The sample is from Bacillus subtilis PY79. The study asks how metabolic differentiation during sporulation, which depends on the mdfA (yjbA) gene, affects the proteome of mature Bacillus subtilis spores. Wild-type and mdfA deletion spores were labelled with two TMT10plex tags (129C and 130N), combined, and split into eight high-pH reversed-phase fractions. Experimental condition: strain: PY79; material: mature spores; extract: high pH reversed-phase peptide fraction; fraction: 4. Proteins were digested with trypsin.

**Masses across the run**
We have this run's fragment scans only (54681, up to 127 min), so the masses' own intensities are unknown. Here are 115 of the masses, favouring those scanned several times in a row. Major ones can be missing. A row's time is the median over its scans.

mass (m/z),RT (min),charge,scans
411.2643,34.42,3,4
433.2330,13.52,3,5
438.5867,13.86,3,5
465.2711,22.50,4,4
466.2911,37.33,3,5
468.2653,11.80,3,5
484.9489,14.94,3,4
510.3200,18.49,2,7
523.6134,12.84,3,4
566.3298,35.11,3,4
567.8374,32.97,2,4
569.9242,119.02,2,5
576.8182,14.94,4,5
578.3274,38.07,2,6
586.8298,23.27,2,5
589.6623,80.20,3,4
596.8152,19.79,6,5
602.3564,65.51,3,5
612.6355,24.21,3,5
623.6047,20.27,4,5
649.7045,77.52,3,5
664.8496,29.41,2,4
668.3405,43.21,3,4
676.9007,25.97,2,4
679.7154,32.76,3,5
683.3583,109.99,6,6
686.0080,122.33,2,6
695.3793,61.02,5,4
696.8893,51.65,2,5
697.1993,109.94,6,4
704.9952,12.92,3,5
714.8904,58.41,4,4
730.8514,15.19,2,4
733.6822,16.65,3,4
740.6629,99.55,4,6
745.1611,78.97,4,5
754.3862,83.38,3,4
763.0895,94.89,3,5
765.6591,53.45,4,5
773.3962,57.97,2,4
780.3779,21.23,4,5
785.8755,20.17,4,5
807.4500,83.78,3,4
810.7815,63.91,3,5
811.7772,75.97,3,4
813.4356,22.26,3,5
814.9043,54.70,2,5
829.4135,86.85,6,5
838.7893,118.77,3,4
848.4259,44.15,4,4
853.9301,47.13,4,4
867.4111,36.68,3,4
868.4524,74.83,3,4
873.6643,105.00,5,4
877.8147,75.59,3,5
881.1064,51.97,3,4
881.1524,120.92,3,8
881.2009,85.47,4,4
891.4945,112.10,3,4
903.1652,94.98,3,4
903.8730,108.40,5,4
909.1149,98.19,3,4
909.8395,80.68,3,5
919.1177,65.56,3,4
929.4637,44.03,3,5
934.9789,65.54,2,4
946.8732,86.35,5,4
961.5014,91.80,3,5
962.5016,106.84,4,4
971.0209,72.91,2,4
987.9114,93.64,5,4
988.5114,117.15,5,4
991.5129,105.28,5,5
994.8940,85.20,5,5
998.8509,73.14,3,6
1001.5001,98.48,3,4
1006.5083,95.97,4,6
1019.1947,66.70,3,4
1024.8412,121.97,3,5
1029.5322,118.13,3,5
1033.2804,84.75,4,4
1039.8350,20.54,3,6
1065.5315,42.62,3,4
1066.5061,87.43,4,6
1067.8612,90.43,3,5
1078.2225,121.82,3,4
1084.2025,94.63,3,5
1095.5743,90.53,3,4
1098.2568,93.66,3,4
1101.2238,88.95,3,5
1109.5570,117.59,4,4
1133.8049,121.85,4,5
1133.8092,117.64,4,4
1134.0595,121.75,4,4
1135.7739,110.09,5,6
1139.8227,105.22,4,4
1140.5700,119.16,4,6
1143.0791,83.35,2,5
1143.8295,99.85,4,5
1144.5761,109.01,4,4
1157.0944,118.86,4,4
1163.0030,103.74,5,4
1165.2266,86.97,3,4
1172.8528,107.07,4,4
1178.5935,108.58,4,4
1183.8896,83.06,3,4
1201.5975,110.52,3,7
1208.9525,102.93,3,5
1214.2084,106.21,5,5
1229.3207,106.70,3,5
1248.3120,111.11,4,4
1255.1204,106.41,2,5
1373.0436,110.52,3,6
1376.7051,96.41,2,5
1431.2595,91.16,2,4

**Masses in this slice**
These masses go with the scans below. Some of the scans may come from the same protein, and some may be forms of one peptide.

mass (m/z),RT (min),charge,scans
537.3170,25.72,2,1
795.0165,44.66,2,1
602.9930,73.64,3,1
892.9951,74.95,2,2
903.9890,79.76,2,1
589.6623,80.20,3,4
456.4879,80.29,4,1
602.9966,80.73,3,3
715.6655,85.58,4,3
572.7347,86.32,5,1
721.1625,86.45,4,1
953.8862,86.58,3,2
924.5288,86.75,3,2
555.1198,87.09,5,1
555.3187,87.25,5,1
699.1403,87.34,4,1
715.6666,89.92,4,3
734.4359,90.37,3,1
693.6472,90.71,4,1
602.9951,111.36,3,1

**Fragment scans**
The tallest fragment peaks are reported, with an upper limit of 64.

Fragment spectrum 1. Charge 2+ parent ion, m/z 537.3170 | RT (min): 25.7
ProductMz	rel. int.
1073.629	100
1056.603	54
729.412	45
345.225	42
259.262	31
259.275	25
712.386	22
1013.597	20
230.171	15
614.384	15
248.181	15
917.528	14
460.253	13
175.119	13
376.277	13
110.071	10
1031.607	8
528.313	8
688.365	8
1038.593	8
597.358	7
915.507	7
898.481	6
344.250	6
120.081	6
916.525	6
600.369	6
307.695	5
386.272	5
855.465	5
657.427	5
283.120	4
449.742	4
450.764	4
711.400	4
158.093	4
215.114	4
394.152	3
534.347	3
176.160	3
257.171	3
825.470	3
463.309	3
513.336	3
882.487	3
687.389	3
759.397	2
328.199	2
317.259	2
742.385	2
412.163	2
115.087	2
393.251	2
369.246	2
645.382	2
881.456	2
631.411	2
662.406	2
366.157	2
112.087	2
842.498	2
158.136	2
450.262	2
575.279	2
Shortlist:
1. (tmt)-RIDDLGR | confident, 99%
Marked peaks:
y1: 175.12
y3: 345.23
y4: 460.25
y5: 575.28
y6: 688.37
b1: 386.27
b3: 614.38
b4: 729.41
b5: 842.50
b6^2: 450.26
y1-NH3: 158.09
y2-NH3: 215.11
y3-NH3: 328.20
b3-NH3: 597.36
b4-H2O: 711.40
b4-NH3: 712.39
b5-NH3: 825.47
b6-NH3: 882.49
p-H2O^2: 528.31
p: 1073.63
imm. R-NH3: 112.09
intact tag: 230.17

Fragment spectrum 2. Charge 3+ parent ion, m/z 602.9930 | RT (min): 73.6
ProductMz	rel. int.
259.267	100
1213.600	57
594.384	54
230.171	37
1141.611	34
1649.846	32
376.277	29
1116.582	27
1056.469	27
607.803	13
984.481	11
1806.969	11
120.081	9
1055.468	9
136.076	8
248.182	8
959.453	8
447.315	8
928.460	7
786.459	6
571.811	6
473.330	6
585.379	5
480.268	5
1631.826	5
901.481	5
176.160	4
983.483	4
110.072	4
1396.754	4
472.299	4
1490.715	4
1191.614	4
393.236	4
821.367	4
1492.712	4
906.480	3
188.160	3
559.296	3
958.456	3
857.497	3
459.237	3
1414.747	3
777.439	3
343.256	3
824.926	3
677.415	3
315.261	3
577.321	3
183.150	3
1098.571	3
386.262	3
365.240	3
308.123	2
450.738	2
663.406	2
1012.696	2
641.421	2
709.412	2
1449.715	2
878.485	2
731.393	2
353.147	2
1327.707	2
Shortlist:
1. (tmt)-YSPISELGDFAK(tmt) and a sodium ion in place of a proton (+21.982 Da), position not fixed by the fragments | fairly confident, 90%
Marked peaks:
y1: 376.28
y2: 447.32
y3: 594.38
y4: 709.41
y8^2: 559.30
y10: 1327.71
y11: 1414.75
b1: 393.24
b2: 480.27
b3: 577.32
b5: 777.44
b6: 928.46
b8: 1098.57
b9: 1213.60
a1: 365.24
p: 1806.97
imm. F: 120.08
imm. Y: 136.08
intact tag: 230.17

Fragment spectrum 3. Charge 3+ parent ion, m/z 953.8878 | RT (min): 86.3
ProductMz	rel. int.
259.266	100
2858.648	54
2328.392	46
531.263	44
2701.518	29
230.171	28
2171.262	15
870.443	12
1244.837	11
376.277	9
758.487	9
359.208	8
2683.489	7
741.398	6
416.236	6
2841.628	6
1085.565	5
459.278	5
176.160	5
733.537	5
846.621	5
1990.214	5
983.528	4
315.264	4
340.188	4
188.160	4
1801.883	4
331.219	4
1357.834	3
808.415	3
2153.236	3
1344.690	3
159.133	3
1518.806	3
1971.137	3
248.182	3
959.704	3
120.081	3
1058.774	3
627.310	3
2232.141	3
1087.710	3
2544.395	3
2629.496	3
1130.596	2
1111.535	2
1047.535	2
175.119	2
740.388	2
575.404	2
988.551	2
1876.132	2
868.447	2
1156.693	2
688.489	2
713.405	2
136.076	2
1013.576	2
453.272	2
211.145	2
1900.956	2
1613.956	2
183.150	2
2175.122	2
Shortlist:
1. (tmt)-EGDPLEIFVDRDGEVILK(tmt)K(tmt) | confident, 99%
Marked peaks:
y1: 376.28
y2: 733.54
y3: 846.62
y4: 959.70
y5: 1058.77
y7: 1244.84
y9^2: 758.49
y13: 1990.21
b2: 416.24
b3: 531.26
b5: 741.40
b6: 870.44
b7: 983.53
b8: 1130.60
b10: 1344.69
b12^2: 808.42
b14: 1801.88
b15: 1900.96
y10-NH3: 1613.96
y16-NH3^2: 1156.69
a1: 331.22
a5: 713.41
PLE internal: 340.19
PLEI internal: 453.27
imm. F: 120.08
intact tag: 230.17

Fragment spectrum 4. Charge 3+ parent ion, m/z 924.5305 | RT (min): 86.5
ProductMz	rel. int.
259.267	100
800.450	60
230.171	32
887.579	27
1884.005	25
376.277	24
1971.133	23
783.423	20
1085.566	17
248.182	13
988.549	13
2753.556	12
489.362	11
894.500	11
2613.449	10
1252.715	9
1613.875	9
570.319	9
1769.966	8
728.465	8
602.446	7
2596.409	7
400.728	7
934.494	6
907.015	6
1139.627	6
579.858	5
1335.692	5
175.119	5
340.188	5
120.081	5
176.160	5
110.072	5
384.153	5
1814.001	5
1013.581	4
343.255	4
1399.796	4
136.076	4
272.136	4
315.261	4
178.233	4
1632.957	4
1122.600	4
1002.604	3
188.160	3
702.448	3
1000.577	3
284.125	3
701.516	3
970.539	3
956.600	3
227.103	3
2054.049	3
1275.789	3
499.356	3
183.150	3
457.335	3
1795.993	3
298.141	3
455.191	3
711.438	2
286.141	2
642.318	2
Shortlist:
1. (tmt)-IREGDPLEIFVDRDGEVILK(tmt) | confident, 99%
Marked peaks:
y1: 376.28
y2: 489.36
y3: 602.45
y4: 701.52
y6: 887.58
y7: 1002.60
y8^2: 579.86
y12: 1632.96
b1: 343.26
b2: 499.36
b5: 800.45
b5^2: 400.73
b8: 1139.63
b8^2: 570.32
b9: 1252.72
b10: 1399.80
b12: 1613.88
b13: 1769.97
b17^2: 1085.57
b5-NH3: 783.42
b8-NH3: 1122.60
b14-NH3^2: 934.49
b16-NH3: 2054.05
a1: 315.26
DR internal: 272.14
GEV internal: 286.14
PLE internal: 340.19
imm. F: 120.08
intact tag: 230.17

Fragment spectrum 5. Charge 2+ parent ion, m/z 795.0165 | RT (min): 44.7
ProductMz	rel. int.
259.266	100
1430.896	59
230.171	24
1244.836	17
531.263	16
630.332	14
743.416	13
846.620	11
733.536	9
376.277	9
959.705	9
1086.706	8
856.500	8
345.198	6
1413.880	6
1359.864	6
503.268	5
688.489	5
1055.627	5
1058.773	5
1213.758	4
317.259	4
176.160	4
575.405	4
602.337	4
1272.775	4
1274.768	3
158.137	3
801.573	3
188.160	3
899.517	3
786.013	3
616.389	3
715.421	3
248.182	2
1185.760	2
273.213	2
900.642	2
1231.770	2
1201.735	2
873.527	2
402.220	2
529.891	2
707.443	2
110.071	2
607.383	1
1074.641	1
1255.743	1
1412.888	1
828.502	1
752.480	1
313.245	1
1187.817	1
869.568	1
Against scan 3, this peptide measures about 1270.62 Da lighter. Recurring here: scan 3's y1, y2, y3, y4, y5 and y7. Moved by the same mass: that scan's b14 to 531.26 (b3 here), b15 to 630.33 (b4 here).
Shortlist:
1. (tmt)-DGEVILK(tmt)K(tmt) | confident, 99%
Marked peaks:
y1: 376.28
y2: 733.54
y3: 846.62
y4: 959.71
y5: 1058.77
y5^2: 529.89
y6: 1187.82
y7: 1244.84
b1: 345.20
b2: 402.22
b3: 531.26
b4: 630.33
b5: 743.42
b6: 856.50
b7: 1213.76
b7^2: 607.38
a3: 503.27
a4: 602.34
a5: 715.42
a6: 828.50
a7: 1185.76
p-H2O^2: 786.01
intact tag: 230.17

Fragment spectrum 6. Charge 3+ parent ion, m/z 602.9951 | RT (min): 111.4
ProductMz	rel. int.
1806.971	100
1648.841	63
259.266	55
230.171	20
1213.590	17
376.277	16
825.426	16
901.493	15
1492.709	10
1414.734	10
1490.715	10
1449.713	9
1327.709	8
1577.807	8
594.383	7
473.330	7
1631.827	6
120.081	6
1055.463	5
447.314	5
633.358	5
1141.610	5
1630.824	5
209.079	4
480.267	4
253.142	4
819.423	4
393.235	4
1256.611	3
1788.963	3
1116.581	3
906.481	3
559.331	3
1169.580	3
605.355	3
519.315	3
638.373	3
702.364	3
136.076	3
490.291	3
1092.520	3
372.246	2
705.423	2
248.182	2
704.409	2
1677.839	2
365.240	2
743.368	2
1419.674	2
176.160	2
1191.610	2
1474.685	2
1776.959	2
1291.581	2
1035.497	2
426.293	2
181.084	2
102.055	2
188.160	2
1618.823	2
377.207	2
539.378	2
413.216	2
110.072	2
Same precursor as scan 2, but 38 min later. A modification may sit on another residue here, which would move the fragments between the two sites. Recurring here: scan 2's b1, b2, b9, y1, y2, y3, y10 and y11.
Shortlist:
1. (tmt)-YSPISELGDFAK(tmt) plus a sodium ion in place of a proton (+21.982 Da), site not determined | fairly confident, 90%
Marked peaks:
y1: 376.28
y2: 447.31
y3: 594.38
y6: 901.49
y10: 1327.71
y11: 1414.73
b1: 393.24
b2: 480.27
b6: 906.48
b9: 1213.59
a1: 365.24
p: 1806.97
imm. E: 102.06
imm. F: 120.08
imm. Y: 136.08
intact tag: 230.17

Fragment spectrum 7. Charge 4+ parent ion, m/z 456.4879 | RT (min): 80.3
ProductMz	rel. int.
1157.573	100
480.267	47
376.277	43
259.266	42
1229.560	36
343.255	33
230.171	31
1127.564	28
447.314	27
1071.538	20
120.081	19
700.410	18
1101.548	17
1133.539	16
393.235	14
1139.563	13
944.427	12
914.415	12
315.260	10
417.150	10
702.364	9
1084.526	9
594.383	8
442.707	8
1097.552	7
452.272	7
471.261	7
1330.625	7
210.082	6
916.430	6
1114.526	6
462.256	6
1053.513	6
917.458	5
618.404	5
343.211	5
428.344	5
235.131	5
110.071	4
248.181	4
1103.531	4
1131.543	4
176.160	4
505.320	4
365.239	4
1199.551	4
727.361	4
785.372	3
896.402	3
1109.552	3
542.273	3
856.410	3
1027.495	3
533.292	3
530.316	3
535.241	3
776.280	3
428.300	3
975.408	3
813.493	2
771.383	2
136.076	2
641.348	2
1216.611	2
Compared with scan 6, this peptide measures about 15.96 Da heavier. The peaks in common include scan 6's b1, b2, y1, y2 and y3. Shifted by that mass: that scan's b9 to 1229.56.
Shortlist:
1. (tmt)-YSPISELGDFAK(tmt) and a calcium ion in place of two protons (+37.947 Da), position not fixed by the fragments | fairly confident, 90%
Marked peaks:
y1: 376.28
y2: 447.31
y3: 594.38
y8: 1133.54
b1: 393.24
b2: 480.27
b6: 944.43
b8: 1114.53
b9: 1229.56
b2-H2O: 462.26
a1: 365.24
a2: 452.27
a6: 916.43
imm. F: 120.08
imm. Y: 136.08
intact tag: 230.17

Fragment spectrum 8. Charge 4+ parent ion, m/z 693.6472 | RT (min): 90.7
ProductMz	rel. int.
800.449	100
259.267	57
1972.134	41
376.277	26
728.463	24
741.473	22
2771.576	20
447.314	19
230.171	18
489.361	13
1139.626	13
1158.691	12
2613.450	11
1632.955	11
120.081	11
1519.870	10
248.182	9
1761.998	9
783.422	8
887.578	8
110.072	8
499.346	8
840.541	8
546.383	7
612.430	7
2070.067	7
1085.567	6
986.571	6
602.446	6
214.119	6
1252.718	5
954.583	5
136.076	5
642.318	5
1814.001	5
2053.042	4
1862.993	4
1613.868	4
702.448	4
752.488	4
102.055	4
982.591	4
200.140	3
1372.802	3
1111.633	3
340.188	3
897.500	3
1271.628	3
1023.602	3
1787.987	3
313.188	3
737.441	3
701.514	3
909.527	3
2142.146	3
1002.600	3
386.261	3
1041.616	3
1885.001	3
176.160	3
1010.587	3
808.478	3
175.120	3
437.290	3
The same neutral mass as scan 4, at another charge, but 4 min later. Recurring here: that scan's b17^2, y1, y2, y3, y4, y6, y7 and y12.
Shortlist:
1. (tmt)-IREGDPLEIFVDRDGEVILK(tmt) | confident, 99%
Marked peaks:
y1: 376.28
y2: 489.36
y3: 602.45
y4: 701.51
y6: 887.58
y7: 1002.60
y10: 1372.80
y11: 1519.87
y12: 1632.96
y13: 1762.00
y15: 1972.13
y15^2: 986.57
b5: 800.45
b6: 897.50
b7: 1010.59
b8: 1139.63
b9: 1252.72
b12: 1613.87
b14: 1885.00
b17^2: 1085.57
b5-NH3: 783.42
b16-H2O: 2053.04
a7: 982.59
a8: 1111.63
p: 2771.58
PLE internal: 340.19
imm. E: 102.06
imm. F: 120.08
intact tag: 230.17

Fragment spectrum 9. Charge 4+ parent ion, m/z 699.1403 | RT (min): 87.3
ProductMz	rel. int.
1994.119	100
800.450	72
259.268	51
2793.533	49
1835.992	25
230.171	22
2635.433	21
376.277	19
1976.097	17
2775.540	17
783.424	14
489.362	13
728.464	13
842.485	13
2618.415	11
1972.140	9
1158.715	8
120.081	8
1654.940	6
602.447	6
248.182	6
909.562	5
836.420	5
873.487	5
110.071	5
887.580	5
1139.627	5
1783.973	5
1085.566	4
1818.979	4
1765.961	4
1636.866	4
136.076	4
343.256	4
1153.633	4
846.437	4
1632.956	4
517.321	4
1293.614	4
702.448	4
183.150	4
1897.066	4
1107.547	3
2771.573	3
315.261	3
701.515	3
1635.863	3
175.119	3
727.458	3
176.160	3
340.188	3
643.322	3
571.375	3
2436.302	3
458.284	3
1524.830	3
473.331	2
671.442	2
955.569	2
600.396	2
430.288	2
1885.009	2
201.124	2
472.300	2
Relative to scan 4, this peptide measures about 21.96 Da heavier. Shared peaks include scan 4's b1, b5, y1, y2, y3, y4, y6 and y12. Moved by the same mass: that scan's b12 to 1635.86.
Shortlist:
1. (tmt)-IREGDPLEIFVDRDGEVILK(tmt) with a sodium ion in place of a proton (+21.982 Da) (unlocalised) | fairly confident, 90%
Marked peaks:
y1: 376.28
y2: 489.36
y3: 602.45
y4: 701.52
y6: 887.58
y8: 1158.72
y12: 1632.96
y13: 1783.97
y14: 1897.07
y15: 1994.12
b1: 343.26
b5: 800.45
b12: 1635.86
y13-H2O: 1765.96
y15-H2O: 1976.10
b5-NH3: 783.42
a1: 315.26
imm. F: 120.08
intact tag: 230.17
b12 13C: 1636.87

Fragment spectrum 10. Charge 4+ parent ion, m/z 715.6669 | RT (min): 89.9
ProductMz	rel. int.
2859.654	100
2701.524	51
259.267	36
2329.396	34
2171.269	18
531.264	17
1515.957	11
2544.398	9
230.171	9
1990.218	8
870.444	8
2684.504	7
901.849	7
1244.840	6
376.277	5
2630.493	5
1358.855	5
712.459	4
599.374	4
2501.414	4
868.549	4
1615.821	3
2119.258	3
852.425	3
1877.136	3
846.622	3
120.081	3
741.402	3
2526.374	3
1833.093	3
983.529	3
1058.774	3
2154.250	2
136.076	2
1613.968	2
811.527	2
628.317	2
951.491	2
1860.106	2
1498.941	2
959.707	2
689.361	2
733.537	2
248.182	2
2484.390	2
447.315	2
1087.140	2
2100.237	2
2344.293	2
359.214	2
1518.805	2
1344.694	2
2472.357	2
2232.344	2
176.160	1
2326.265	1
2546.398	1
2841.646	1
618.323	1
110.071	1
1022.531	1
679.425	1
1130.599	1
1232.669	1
The same neutral mass as scan 3, in a different charge state, but 4 min later. Shared peaks include scan 3's b10, y1, y2, y3, y4, y5, y7 and y13.
Shortlist:
1. (tmt)-EGDPLEIFVDRDGEVILK(tmt)K(tmt) | confident, 99%
Marked peaks:
y1: 376.28
y2: 733.54
y3: 846.62
y4: 959.71
y5: 1058.77
y7: 1244.84
y9: 1515.96
y12: 1877.14
y13: 1990.22
y14: 2119.26
y15: 2232.34
y16: 2329.40
b1: 359.21
b3: 531.26
b4: 628.32
b5: 741.40
b6: 870.44
b7: 983.53
b8: 1130.60
b10: 1344.69
b12: 1615.82
b18: 2484.39
y9-NH3: 1498.94
y10-NH3: 1613.97
y12-NH3: 1860.11
p: 2859.65
imm. F: 120.08
intact tag: 230.17

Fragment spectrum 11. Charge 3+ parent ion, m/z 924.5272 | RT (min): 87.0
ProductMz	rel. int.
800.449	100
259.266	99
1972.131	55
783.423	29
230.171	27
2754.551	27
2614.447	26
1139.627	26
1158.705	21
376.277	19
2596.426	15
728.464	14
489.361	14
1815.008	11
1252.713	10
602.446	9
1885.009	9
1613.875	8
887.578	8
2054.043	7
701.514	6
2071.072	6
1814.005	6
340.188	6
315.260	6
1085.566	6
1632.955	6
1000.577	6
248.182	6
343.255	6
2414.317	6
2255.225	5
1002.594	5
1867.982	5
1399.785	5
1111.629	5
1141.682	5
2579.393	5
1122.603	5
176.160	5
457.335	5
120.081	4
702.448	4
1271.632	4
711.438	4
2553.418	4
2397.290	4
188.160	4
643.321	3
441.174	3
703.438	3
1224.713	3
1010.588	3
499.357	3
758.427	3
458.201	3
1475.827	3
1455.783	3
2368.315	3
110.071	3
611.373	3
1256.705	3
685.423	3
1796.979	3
Same neutral mass as scan 8, at another charge, but 4 min earlier. The peaks in common include that scan's b17^2, y1, y2, y3, y4, y6, y12 and y15.
Shortlist:
1. (tmt)-IREGDPLEIFVDRDGEVILK(tmt) | confident, 99%
Marked peaks:
y1: 376.28
y2: 489.36
y3: 602.45
y4: 701.51
y6: 887.58
y8: 1158.71
y12: 1632.96
y15: 1972.13
b1: 343.26
b2: 499.36
b4: 685.42
b5: 800.45
b7: 1010.59
b8: 1139.63
b9: 1252.71
b10: 1399.79
b12: 1613.88
b14: 1885.01
b16: 2071.07
b17^2: 1085.57
y8-NH3: 1141.68
y9-NH3: 1256.71
y18-H2O: 2255.23
b3-NH3: 611.37
b5-NH3: 783.42
b8-NH3: 1122.60
b14-NH3: 1867.98
b16-NH3: 2054.04
a1: 315.26
a8: 1111.63
a9: 1224.71
PLE internal: 340.19
REGD internal: 458.20
imm. F: 120.08
intact tag: 230.17

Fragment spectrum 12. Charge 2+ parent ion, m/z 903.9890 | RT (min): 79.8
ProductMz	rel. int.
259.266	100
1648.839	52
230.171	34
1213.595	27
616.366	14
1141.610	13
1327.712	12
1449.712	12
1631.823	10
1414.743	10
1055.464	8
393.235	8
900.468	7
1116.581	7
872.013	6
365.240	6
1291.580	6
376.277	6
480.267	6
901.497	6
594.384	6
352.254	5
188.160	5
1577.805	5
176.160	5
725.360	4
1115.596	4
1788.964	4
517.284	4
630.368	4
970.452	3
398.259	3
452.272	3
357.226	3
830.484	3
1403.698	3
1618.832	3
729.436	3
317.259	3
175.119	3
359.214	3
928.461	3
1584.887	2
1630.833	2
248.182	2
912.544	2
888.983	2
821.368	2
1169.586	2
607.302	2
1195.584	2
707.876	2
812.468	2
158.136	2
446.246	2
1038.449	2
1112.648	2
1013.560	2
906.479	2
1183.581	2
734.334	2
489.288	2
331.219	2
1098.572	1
Shortlist:
1. (tmt)-YSPISELGDFAK(tmt), carrying a sodium ion in place of a proton (+21.982 Da) at an undetermined site | tentative, 40%
Marked peaks:
y1: 376.28
y3: 594.38
y6: 901.50
y10: 1327.71
y11: 1414.74
y11^2: 707.88
b1: 393.24
b2: 480.27
b6: 906.48
b9: 1213.60
b9-H2O: 1195.58
a1: 365.24
a2: 452.27
intact tag: 230.17

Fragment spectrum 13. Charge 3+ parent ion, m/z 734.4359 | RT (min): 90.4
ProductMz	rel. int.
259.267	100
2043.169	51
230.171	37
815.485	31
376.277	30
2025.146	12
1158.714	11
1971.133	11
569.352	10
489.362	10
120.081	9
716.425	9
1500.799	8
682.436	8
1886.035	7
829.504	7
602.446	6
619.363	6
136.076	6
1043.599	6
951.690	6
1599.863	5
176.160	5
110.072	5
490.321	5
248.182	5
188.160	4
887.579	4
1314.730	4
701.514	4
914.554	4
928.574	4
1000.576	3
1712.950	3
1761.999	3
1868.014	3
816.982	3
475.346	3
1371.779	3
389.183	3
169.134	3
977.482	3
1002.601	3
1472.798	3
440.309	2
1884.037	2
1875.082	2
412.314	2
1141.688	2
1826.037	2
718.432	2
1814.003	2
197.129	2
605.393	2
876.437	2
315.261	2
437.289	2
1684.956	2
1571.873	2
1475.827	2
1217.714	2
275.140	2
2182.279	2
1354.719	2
Relative to scan 8, the neutral mass is about 570.27 Da lighter. The peaks in common include that scan's y1, y2, y3, y4, y6, y7 and y13. Moved by the same mass: that scan's b7 to 440.31 (b2 here), b8 to 569.35 (b3 here), b9 to 682.44 (b4 here), b12 to 1043.60 (b7 here), b14 to 1314.73 (b9 here).
Shortlist:
1. (tmt)-PLEIFVDRDGEVILK(tmt) | confident, 99%
Marked peaks:
y1: 376.28
y2: 489.36
y3: 602.45
y4: 701.51
y6: 887.58
y7: 1002.60
y8: 1158.71
y12^2: 816.98
y13: 1762.00
y14: 1875.08
b2: 440.31
b3: 569.35
b4: 682.44
b5: 829.50
b6: 928.57
b7: 1043.60
b9: 1314.73
b11: 1500.80
b12: 1599.86
b13: 1712.95
b14: 1826.04
y8-NH3: 1141.69
b10-NH3: 1354.72
a2: 412.31
a11: 1472.80
a12: 1571.87
a13: 1684.96
imm. F: 120.08
intact tag: 230.17

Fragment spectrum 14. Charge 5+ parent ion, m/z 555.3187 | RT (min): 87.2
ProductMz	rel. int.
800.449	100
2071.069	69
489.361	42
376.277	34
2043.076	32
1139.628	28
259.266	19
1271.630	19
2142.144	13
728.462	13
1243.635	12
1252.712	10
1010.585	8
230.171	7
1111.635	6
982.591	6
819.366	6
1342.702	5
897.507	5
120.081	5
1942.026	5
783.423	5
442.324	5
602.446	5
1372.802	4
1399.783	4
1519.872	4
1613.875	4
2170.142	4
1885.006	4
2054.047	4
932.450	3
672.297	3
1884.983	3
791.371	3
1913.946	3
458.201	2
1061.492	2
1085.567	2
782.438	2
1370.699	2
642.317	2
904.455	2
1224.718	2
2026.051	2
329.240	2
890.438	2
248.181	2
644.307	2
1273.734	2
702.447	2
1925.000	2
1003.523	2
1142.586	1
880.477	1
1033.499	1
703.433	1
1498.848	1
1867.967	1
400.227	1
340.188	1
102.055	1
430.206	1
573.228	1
Shortlist:
1. (tmt)-IREGDPLEIFVDRDGEVILK(tmt) as its M+1 isotope | confident, 99%
Marked peaks:
y1: 376.28
y2: 489.36
y3: 602.45
y9: 1273.73
y10: 1372.80
y11: 1519.87
b5: 800.45
b6: 897.51
b7: 1010.59
b8: 1139.63
b9: 1252.71
b10: 1399.78
b11: 1498.85
b12: 1613.88
b14: 1885.01
b15: 1942.03
b16: 2071.07
b17: 2170.14
b17^2: 1085.57
b5-H2O: 782.44
b5-NH3: 783.42
b6-NH3: 880.48
b14-NH3: 1867.97
b15-NH3: 1925.00
b16-NH3: 2054.05
a7: 982.59
a8: 1111.64
a9: 1224.72
a16: 2043.08
a17: 2142.14
PLE internal: 340.19
REGD internal: 458.20
imm. E: 102.06
imm. F: 120.08
intact tag: 230.17

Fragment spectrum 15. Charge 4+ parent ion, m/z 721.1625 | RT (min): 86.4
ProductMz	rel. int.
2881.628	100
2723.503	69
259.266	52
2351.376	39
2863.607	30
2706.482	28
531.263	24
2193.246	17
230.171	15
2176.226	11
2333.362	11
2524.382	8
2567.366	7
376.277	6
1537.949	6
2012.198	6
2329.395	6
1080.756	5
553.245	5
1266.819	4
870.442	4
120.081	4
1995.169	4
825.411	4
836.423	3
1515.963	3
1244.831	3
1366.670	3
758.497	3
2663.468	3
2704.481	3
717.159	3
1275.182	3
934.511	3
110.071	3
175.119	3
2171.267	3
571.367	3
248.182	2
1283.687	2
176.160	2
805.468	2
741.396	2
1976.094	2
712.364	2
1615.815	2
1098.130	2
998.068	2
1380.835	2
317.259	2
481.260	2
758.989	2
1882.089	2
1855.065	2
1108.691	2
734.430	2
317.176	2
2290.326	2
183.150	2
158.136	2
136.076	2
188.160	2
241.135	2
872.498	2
Shortlist:
1. (tmt)-EGDPLEIFVDRDGEVILK(tmt)K(tmt) + a sodium ion in place of a proton (+21.982 Da) (site open) | tentative, 40%
Marked peaks:
y1: 376.28
y7: 1244.83
y9: 1515.96
y13: 2012.20
y16: 2351.38
b3: 531.26
b5: 741.40
b6: 870.44
b10: 1366.67
y12-NH3: 1882.09
y13-NH3: 1995.17
y16-H2O: 2333.36
p: 2881.63
imm. F: 120.08
intact tag: 230.17

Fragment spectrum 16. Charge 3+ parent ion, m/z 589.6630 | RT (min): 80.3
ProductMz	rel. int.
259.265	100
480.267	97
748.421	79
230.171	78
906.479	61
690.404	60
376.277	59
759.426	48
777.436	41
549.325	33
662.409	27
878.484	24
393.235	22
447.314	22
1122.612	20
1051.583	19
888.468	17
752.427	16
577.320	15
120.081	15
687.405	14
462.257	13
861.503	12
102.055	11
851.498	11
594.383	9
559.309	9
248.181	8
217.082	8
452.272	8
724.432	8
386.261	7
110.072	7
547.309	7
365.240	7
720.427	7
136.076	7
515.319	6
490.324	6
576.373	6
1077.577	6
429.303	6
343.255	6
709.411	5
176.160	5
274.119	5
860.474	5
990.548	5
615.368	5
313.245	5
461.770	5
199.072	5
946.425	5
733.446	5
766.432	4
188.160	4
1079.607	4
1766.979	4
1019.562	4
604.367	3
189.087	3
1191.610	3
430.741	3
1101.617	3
Compared with scan 2, this peptide measures about 39.99 Da lighter. The peaks in common include scan 2's b1, b2, b3, b5, y1, y2 and y3.
Shortlist:
1. (tmt)-YSPISELGD(-h2o)FAK(tmt) | tentative, 55%
Marked peaks:
y1: 376.28
y2: 447.31
y3: 594.38
y5: 748.42
y6: 861.50
y7: 990.55
y8: 1077.58
b1: 393.24
b2: 480.27
b3: 577.32
b4: 690.40
b5: 777.44
b6: 906.48
b7: 1019.56
y2-H2O: 429.30
y3-H2O: 576.37
b2-H2O: 462.26
b3-H2O: 559.31
b5-H2O: 759.43
b6-H2O: 888.47
a1: 365.24
a2: 452.27
a3: 549.33
a4: 662.41
a6: 878.48
p: 1766.98
SE-CO internal: 189.09
SE-H2O internal: 199.07
SE internal: 217.08
imm. E: 102.06
imm. F: 120.08
imm. Y: 136.08
intact tag: 230.17

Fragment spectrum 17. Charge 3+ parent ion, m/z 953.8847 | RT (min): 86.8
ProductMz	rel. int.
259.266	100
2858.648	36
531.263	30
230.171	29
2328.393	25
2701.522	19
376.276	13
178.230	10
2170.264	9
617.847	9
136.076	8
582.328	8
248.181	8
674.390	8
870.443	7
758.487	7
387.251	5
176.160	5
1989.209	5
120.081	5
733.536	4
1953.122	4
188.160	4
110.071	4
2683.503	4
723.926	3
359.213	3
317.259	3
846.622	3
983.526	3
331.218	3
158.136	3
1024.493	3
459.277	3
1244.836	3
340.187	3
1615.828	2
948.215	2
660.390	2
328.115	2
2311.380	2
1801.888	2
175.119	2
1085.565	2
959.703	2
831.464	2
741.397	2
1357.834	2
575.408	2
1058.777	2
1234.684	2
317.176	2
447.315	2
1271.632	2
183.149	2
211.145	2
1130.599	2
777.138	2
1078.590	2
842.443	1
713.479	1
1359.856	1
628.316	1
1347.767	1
Same neutral mass as scan 10, in a different charge state, but 3 min earlier. The peaks in common include that scan's b8, b12, y1, y2, y3, y4, y5 and y7.
Shortlist:
1. (tmt)-EGDPLEIFVDRDGEVILK(tmt)K(tmt) | confident, 99%
Marked peaks:
y1: 376.28
y2: 733.54
y3: 846.62
y4: 959.70
y5: 1058.78
y7: 1244.84
y8: 1359.86
y9^2: 758.49
y16^3: 777.14
b1: 359.21
b3: 531.26
b4: 628.32
b5: 741.40
b6: 870.44
b7: 983.53
b8: 1130.60
b12: 1615.83
b14: 1801.89
y16-H2O: 2311.38
a1: 331.22
a6: 842.44
p-NH3^3: 948.22
PLE internal: 340.19
imm. F: 120.08
intact tag: 230.17

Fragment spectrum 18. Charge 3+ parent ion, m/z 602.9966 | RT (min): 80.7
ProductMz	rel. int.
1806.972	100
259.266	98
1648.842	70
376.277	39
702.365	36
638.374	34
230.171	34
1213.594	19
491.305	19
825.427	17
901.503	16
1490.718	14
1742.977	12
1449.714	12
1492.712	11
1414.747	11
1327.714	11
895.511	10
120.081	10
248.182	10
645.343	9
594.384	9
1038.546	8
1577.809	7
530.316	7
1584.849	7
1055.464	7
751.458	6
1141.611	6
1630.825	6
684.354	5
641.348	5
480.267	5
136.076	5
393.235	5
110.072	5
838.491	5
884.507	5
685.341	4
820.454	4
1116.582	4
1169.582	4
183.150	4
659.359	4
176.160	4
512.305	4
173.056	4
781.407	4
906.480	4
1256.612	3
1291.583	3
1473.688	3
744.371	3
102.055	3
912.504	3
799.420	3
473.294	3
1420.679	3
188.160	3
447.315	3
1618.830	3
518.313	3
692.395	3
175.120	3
Same precursor as scan 6, but 31 min earlier. Shared peaks include scan 6's b6, b9, y1, y2, y3, y6, y10 and y11.
Shortlist:
1. (tmt)-YSPISELGDFAK(tmt), carrying a sodium ion in place of a proton (+21.982 Da) at an undetermined site | fairly confident, 90%
Marked peaks:
y1: 376.28
y2: 447.32
y3: 594.38
y6: 901.50
y10: 1327.71
y11: 1414.75
b1: 393.24
b2: 480.27
b6: 906.48
b9: 1213.59
p: 1806.97
imm. E: 102.06
imm. F: 120.08
imm. Y: 136.08
intact tag: 230.17

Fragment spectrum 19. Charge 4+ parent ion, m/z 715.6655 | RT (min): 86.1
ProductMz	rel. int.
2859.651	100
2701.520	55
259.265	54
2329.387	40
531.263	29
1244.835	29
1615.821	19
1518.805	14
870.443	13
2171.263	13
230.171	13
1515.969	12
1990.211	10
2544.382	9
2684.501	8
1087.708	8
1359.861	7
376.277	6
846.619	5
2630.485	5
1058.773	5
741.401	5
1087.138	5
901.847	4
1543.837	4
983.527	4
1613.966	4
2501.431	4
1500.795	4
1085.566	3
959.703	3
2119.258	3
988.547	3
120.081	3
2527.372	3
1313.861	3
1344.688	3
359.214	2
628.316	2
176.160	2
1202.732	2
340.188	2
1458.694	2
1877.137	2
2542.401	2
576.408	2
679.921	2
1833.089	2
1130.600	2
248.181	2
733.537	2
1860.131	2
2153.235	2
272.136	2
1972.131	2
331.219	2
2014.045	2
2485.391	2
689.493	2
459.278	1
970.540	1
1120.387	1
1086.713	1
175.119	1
Same neutral mass as scan 17, in a different charge state. Recurring here: scan 17's b12, y1, y2, y3, y4, y5, y7 and y8.
Shortlist:
1. (tmt)-EGDPLEIFVDRDGEVILK(tmt)K(tmt) | confident, 99%
Marked peaks:
y1: 376.28
y2: 733.54
y3: 846.62
y4: 959.70
y5: 1058.77
y7: 1244.84
y8: 1359.86
y9: 1515.97
y12: 1877.14
y13: 1990.21
y14: 2119.26
y16: 2329.39
y18: 2501.43
b1: 359.21
b3: 531.26
b4: 628.32
b5: 741.40
b6: 870.44
b7: 983.53
b8: 1130.60
b10: 1344.69
b11: 1500.80
b12: 1615.82
b16: 2014.05
y10-NH3: 1613.97
a1: 331.22
p: 2859.65
PLE internal: 340.19
imm. F: 120.08
intact tag: 230.17

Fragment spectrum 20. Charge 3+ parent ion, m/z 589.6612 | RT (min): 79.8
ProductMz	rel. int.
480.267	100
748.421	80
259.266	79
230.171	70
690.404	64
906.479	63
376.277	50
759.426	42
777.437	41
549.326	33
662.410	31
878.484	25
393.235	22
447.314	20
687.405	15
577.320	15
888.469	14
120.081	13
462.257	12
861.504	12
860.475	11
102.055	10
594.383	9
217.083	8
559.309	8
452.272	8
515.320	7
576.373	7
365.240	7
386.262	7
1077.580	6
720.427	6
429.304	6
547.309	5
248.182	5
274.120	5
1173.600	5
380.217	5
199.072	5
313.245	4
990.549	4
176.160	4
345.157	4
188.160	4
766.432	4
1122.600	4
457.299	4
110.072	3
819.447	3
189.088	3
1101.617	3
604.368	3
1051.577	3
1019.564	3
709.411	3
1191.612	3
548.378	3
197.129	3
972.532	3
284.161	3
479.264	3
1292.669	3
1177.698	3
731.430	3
Relative to scan 2, this peptide measures about 40.00 Da lighter. The peaks in common include scan 2's b1, b2, b3, b5, y1, y2 and y3. Moved by the same mass: scan 2's b9 to 1173.60.
Shortlist:
1. (tmt)-YSPISELGD(-h2o)FAK(tmt) | leaning, 65%
Marked peaks:
y1: 376.28
y2: 447.31
y3: 594.38
y5: 748.42
y6: 861.50
y7: 990.55
y8: 1077.58
b1: 393.24
b2: 480.27
b3: 577.32
b4: 690.40
b5: 777.44
b6: 906.48
b7: 1019.56
b9: 1173.60
y2-H2O: 429.30
y3-H2O: 576.37
y7-H2O: 972.53
b2-H2O: 462.26
b3-H2O: 559.31
b5-H2O: 759.43
b6-H2O: 888.47
a1: 365.24
a2: 452.27
a3: 549.33
a4: 662.41
a6: 878.48
SE-CO internal: 189.09
SE-H2O internal: 199.07
SE internal: 217.08
imm. E: 102.06
imm. F: 120.08
intact tag: 230.17

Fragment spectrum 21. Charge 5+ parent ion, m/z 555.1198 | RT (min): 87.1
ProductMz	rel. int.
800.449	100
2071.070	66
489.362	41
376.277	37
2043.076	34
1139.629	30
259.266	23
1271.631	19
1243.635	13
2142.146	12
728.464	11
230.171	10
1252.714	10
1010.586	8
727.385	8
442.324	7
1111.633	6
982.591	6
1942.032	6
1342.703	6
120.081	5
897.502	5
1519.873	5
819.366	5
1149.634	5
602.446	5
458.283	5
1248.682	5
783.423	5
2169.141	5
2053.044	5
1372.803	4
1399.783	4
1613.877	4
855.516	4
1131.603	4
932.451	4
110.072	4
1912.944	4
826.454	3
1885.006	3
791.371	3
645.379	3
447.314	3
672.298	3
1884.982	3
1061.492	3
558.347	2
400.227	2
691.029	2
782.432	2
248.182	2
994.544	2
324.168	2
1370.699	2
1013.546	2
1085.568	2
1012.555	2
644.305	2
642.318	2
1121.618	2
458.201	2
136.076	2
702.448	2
The same neutral mass as scan 11, in a different charge state and at about the same time. The peaks in common include scan 11's b10, b12, b14, b16, b17^2, y1, y2 and y3.
Shortlist:
1. (tmt)-IREGDPLEIFVDRDGEVILK(tmt) | confident, 99%
Marked peaks:
y1: 376.28
y2: 489.36
y3: 602.45
y10: 1372.80
y11: 1519.87
b5: 800.45
b6: 897.50
b7: 1010.59
b8: 1139.63
b9: 1252.71
b10: 1399.78
b12: 1613.88
b14: 1885.01
b15: 1942.03
b16: 2071.07
b16^3: 691.03
b17^2: 1085.57
b5-H2O: 782.43
b5-NH3: 783.42
b8-H2O: 1121.62
b16-H2O: 2053.04
a7: 982.59
a8: 1111.63
a16: 2043.08
REGD internal: 458.20
imm. F: 120.08
intact tag: 230.17

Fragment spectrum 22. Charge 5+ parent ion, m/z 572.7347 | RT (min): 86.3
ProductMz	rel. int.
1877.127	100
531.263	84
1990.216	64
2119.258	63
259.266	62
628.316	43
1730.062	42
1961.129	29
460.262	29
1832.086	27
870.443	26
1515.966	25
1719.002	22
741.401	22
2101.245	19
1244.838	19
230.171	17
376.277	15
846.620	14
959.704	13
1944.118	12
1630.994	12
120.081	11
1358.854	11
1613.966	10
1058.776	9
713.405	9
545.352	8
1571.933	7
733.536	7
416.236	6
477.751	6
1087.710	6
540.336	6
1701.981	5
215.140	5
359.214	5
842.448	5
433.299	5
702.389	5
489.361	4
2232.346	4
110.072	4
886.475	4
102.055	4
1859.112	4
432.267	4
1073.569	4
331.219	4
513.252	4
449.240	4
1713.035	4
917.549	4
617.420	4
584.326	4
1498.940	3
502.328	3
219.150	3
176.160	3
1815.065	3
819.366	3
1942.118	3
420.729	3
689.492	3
Same neutral mass as scan 10, at another charge, but 4 min earlier. The peaks in common include scan 10's y4, y5, y7, y9, y12, y13, y14 and y15.
Shortlist:
1. (tmt)-EGDPLEIFVDRDGEVILK(tmt)K(tmt) | confident, 99%
Marked peaks:
y1: 376.28
y2: 733.54
y3: 846.62
y4: 959.70
y5: 1058.78
y7: 1244.84
y9: 1515.97
y10: 1630.99
y11: 1730.06
y12: 1877.13
y13: 1990.22
y14: 2119.26
y15: 2232.35
b1: 359.21
b2: 416.24
b3: 531.26
b4: 628.32
b5: 741.40
b6: 870.44
y9-NH3: 1498.94
y10-NH3: 1613.97
y11-NH3: 1713.04
y12-H2O: 1859.11
y14-H2O: 2101.25
b3-H2O: 513.25
a1: 331.22
a5: 713.41
a6: 842.45
imm. E: 102.06
imm. F: 120.08
intact tag: 230.17

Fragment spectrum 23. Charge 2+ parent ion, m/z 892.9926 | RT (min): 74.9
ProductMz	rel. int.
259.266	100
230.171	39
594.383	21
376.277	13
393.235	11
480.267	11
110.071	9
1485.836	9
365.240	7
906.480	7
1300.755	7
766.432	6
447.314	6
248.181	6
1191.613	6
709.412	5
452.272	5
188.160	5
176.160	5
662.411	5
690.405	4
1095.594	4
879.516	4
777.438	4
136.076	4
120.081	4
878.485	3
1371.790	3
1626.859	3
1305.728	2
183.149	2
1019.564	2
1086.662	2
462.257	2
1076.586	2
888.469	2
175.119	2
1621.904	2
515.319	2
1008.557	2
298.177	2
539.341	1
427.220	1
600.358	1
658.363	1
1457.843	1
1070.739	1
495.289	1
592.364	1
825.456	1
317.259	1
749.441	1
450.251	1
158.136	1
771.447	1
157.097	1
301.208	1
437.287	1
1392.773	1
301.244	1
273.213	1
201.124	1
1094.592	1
Against scan 2, this peptide measures about 21.99 Da lighter. The peaks in common include that scan's b1, b2, b5, y1, y2, y3 and y4. Moved by the same mass: scan 2's b6 to 906.48, b8 to 1076.59, b9 to 1191.61, y10 to 1305.73, y11 to 1392.77.
Shortlist:
1. (tmt)-YSPISELGDFAK(tmt) | confident, 99%
Marked peaks:
y1: 376.28
y2: 447.31
y3: 594.38
y4: 709.41
y5: 766.43
y6: 879.52
y7: 1008.56
y8: 1095.59
y10: 1305.73
y11: 1392.77
b1: 393.24
b2: 480.27
b4: 690.41
b5: 777.44
b6: 906.48
b7: 1019.56
b8: 1076.59
b9: 1191.61
b2-H2O: 462.26
b6-H2O: 888.47
a1: 365.24
a2: 452.27
a4: 662.41
a5: 749.44
a6: 878.49
SPI internal: 298.18
PISE internal: 427.22
imm. F: 120.08
imm. Y: 136.08
intact tag: 230.17

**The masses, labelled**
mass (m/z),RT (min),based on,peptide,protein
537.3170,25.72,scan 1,(tmt)-RIDDLGR,spoVT
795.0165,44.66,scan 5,(tmt)-DGEVILK(tmt)K(tmt),spoVT
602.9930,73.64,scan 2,"(tmt)-YSPISELGDFAK(tmt) plus a sodium ion in place of a proton (+21.982 Da), site not determined",spoVT
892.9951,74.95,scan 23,(tmt)-YSPISELGDFAK(tmt),spoVT
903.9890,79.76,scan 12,(tmt)-YSPISELGDFAK(tmt) with a sodium ion in place of a proton (+21.982 Da) (unlocalised) (only a guess),"spoVT, if the peptide is right"
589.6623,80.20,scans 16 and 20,(tmt)-YSPISELGD(-h2o)FAK(tmt) (uncertain),"spoVT, if the peptide is right"
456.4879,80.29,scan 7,(tmt)-YSPISELGDFAK(tmt) with a calcium ion in place of two protons (+37.947 Da) (unlocalised),spoVT
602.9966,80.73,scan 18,"(tmt)-YSPISELGDFAK(tmt), carrying a sodium ion in place of a proton (+21.982 Da) at an undetermined site",spoVT
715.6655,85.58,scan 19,(tmt)-EGDPLEIFVDRDGEVILK(tmt)K(tmt),spoVT
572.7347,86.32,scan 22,(tmt)-EGDPLEIFVDRDGEVILK(tmt)K(tmt),spoVT
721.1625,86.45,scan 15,(tmt)-EGDPLEIFVDRDGEVILK(tmt)K(tmt) with a sodium ion in place of a proton (+21.982 Da); the site is not settled (only a guess),"spoVT, if the peptide is right"
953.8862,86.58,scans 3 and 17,(tmt)-EGDPLEIFVDRDGEVILK(tmt)K(tmt),spoVT
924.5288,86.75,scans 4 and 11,(tmt)-IREGDPLEIFVDRDGEVILK(tmt),spoVT
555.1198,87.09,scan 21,(tmt)-IREGDPLEIFVDRDGEVILK(tmt),spoVT
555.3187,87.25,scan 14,(tmt)-IREGDPLEIFVDRDGEVILK(tmt) as its M+1 isotope,spoVT
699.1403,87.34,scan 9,(tmt)-IREGDPLEIFVDRDGEVILK(tmt) with a sodium ion in place of a proton (+21.982 Da) (unlocalised),spoVT
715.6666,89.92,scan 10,(tmt)-EGDPLEIFVDRDGEVILK(tmt)K(tmt),spoVT
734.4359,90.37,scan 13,(tmt)-PLEIFVDRDGEVILK(tmt),spoVT
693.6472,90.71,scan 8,(tmt)-IREGDPLEIFVDRDGEVILK(tmt),spoVT
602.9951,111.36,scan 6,"(tmt)-YSPISELGDFAK(tmt) plus a sodium ion in place of a proton (+21.982 Da), site not determined",spoVT

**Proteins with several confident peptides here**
- Scans 1, 2, 3, 4, 5, 6, 7, 8, 9, 10, 11, 13, 14, 17, 18, 19, 21, 22 and 23: 6 peptides of Stage V sporulation protein T (spoVT, P37554). These scans cover residues 9-15 and 28-60 of its 178 residues. Scans 12, 15, 16 and 20 may belong here too.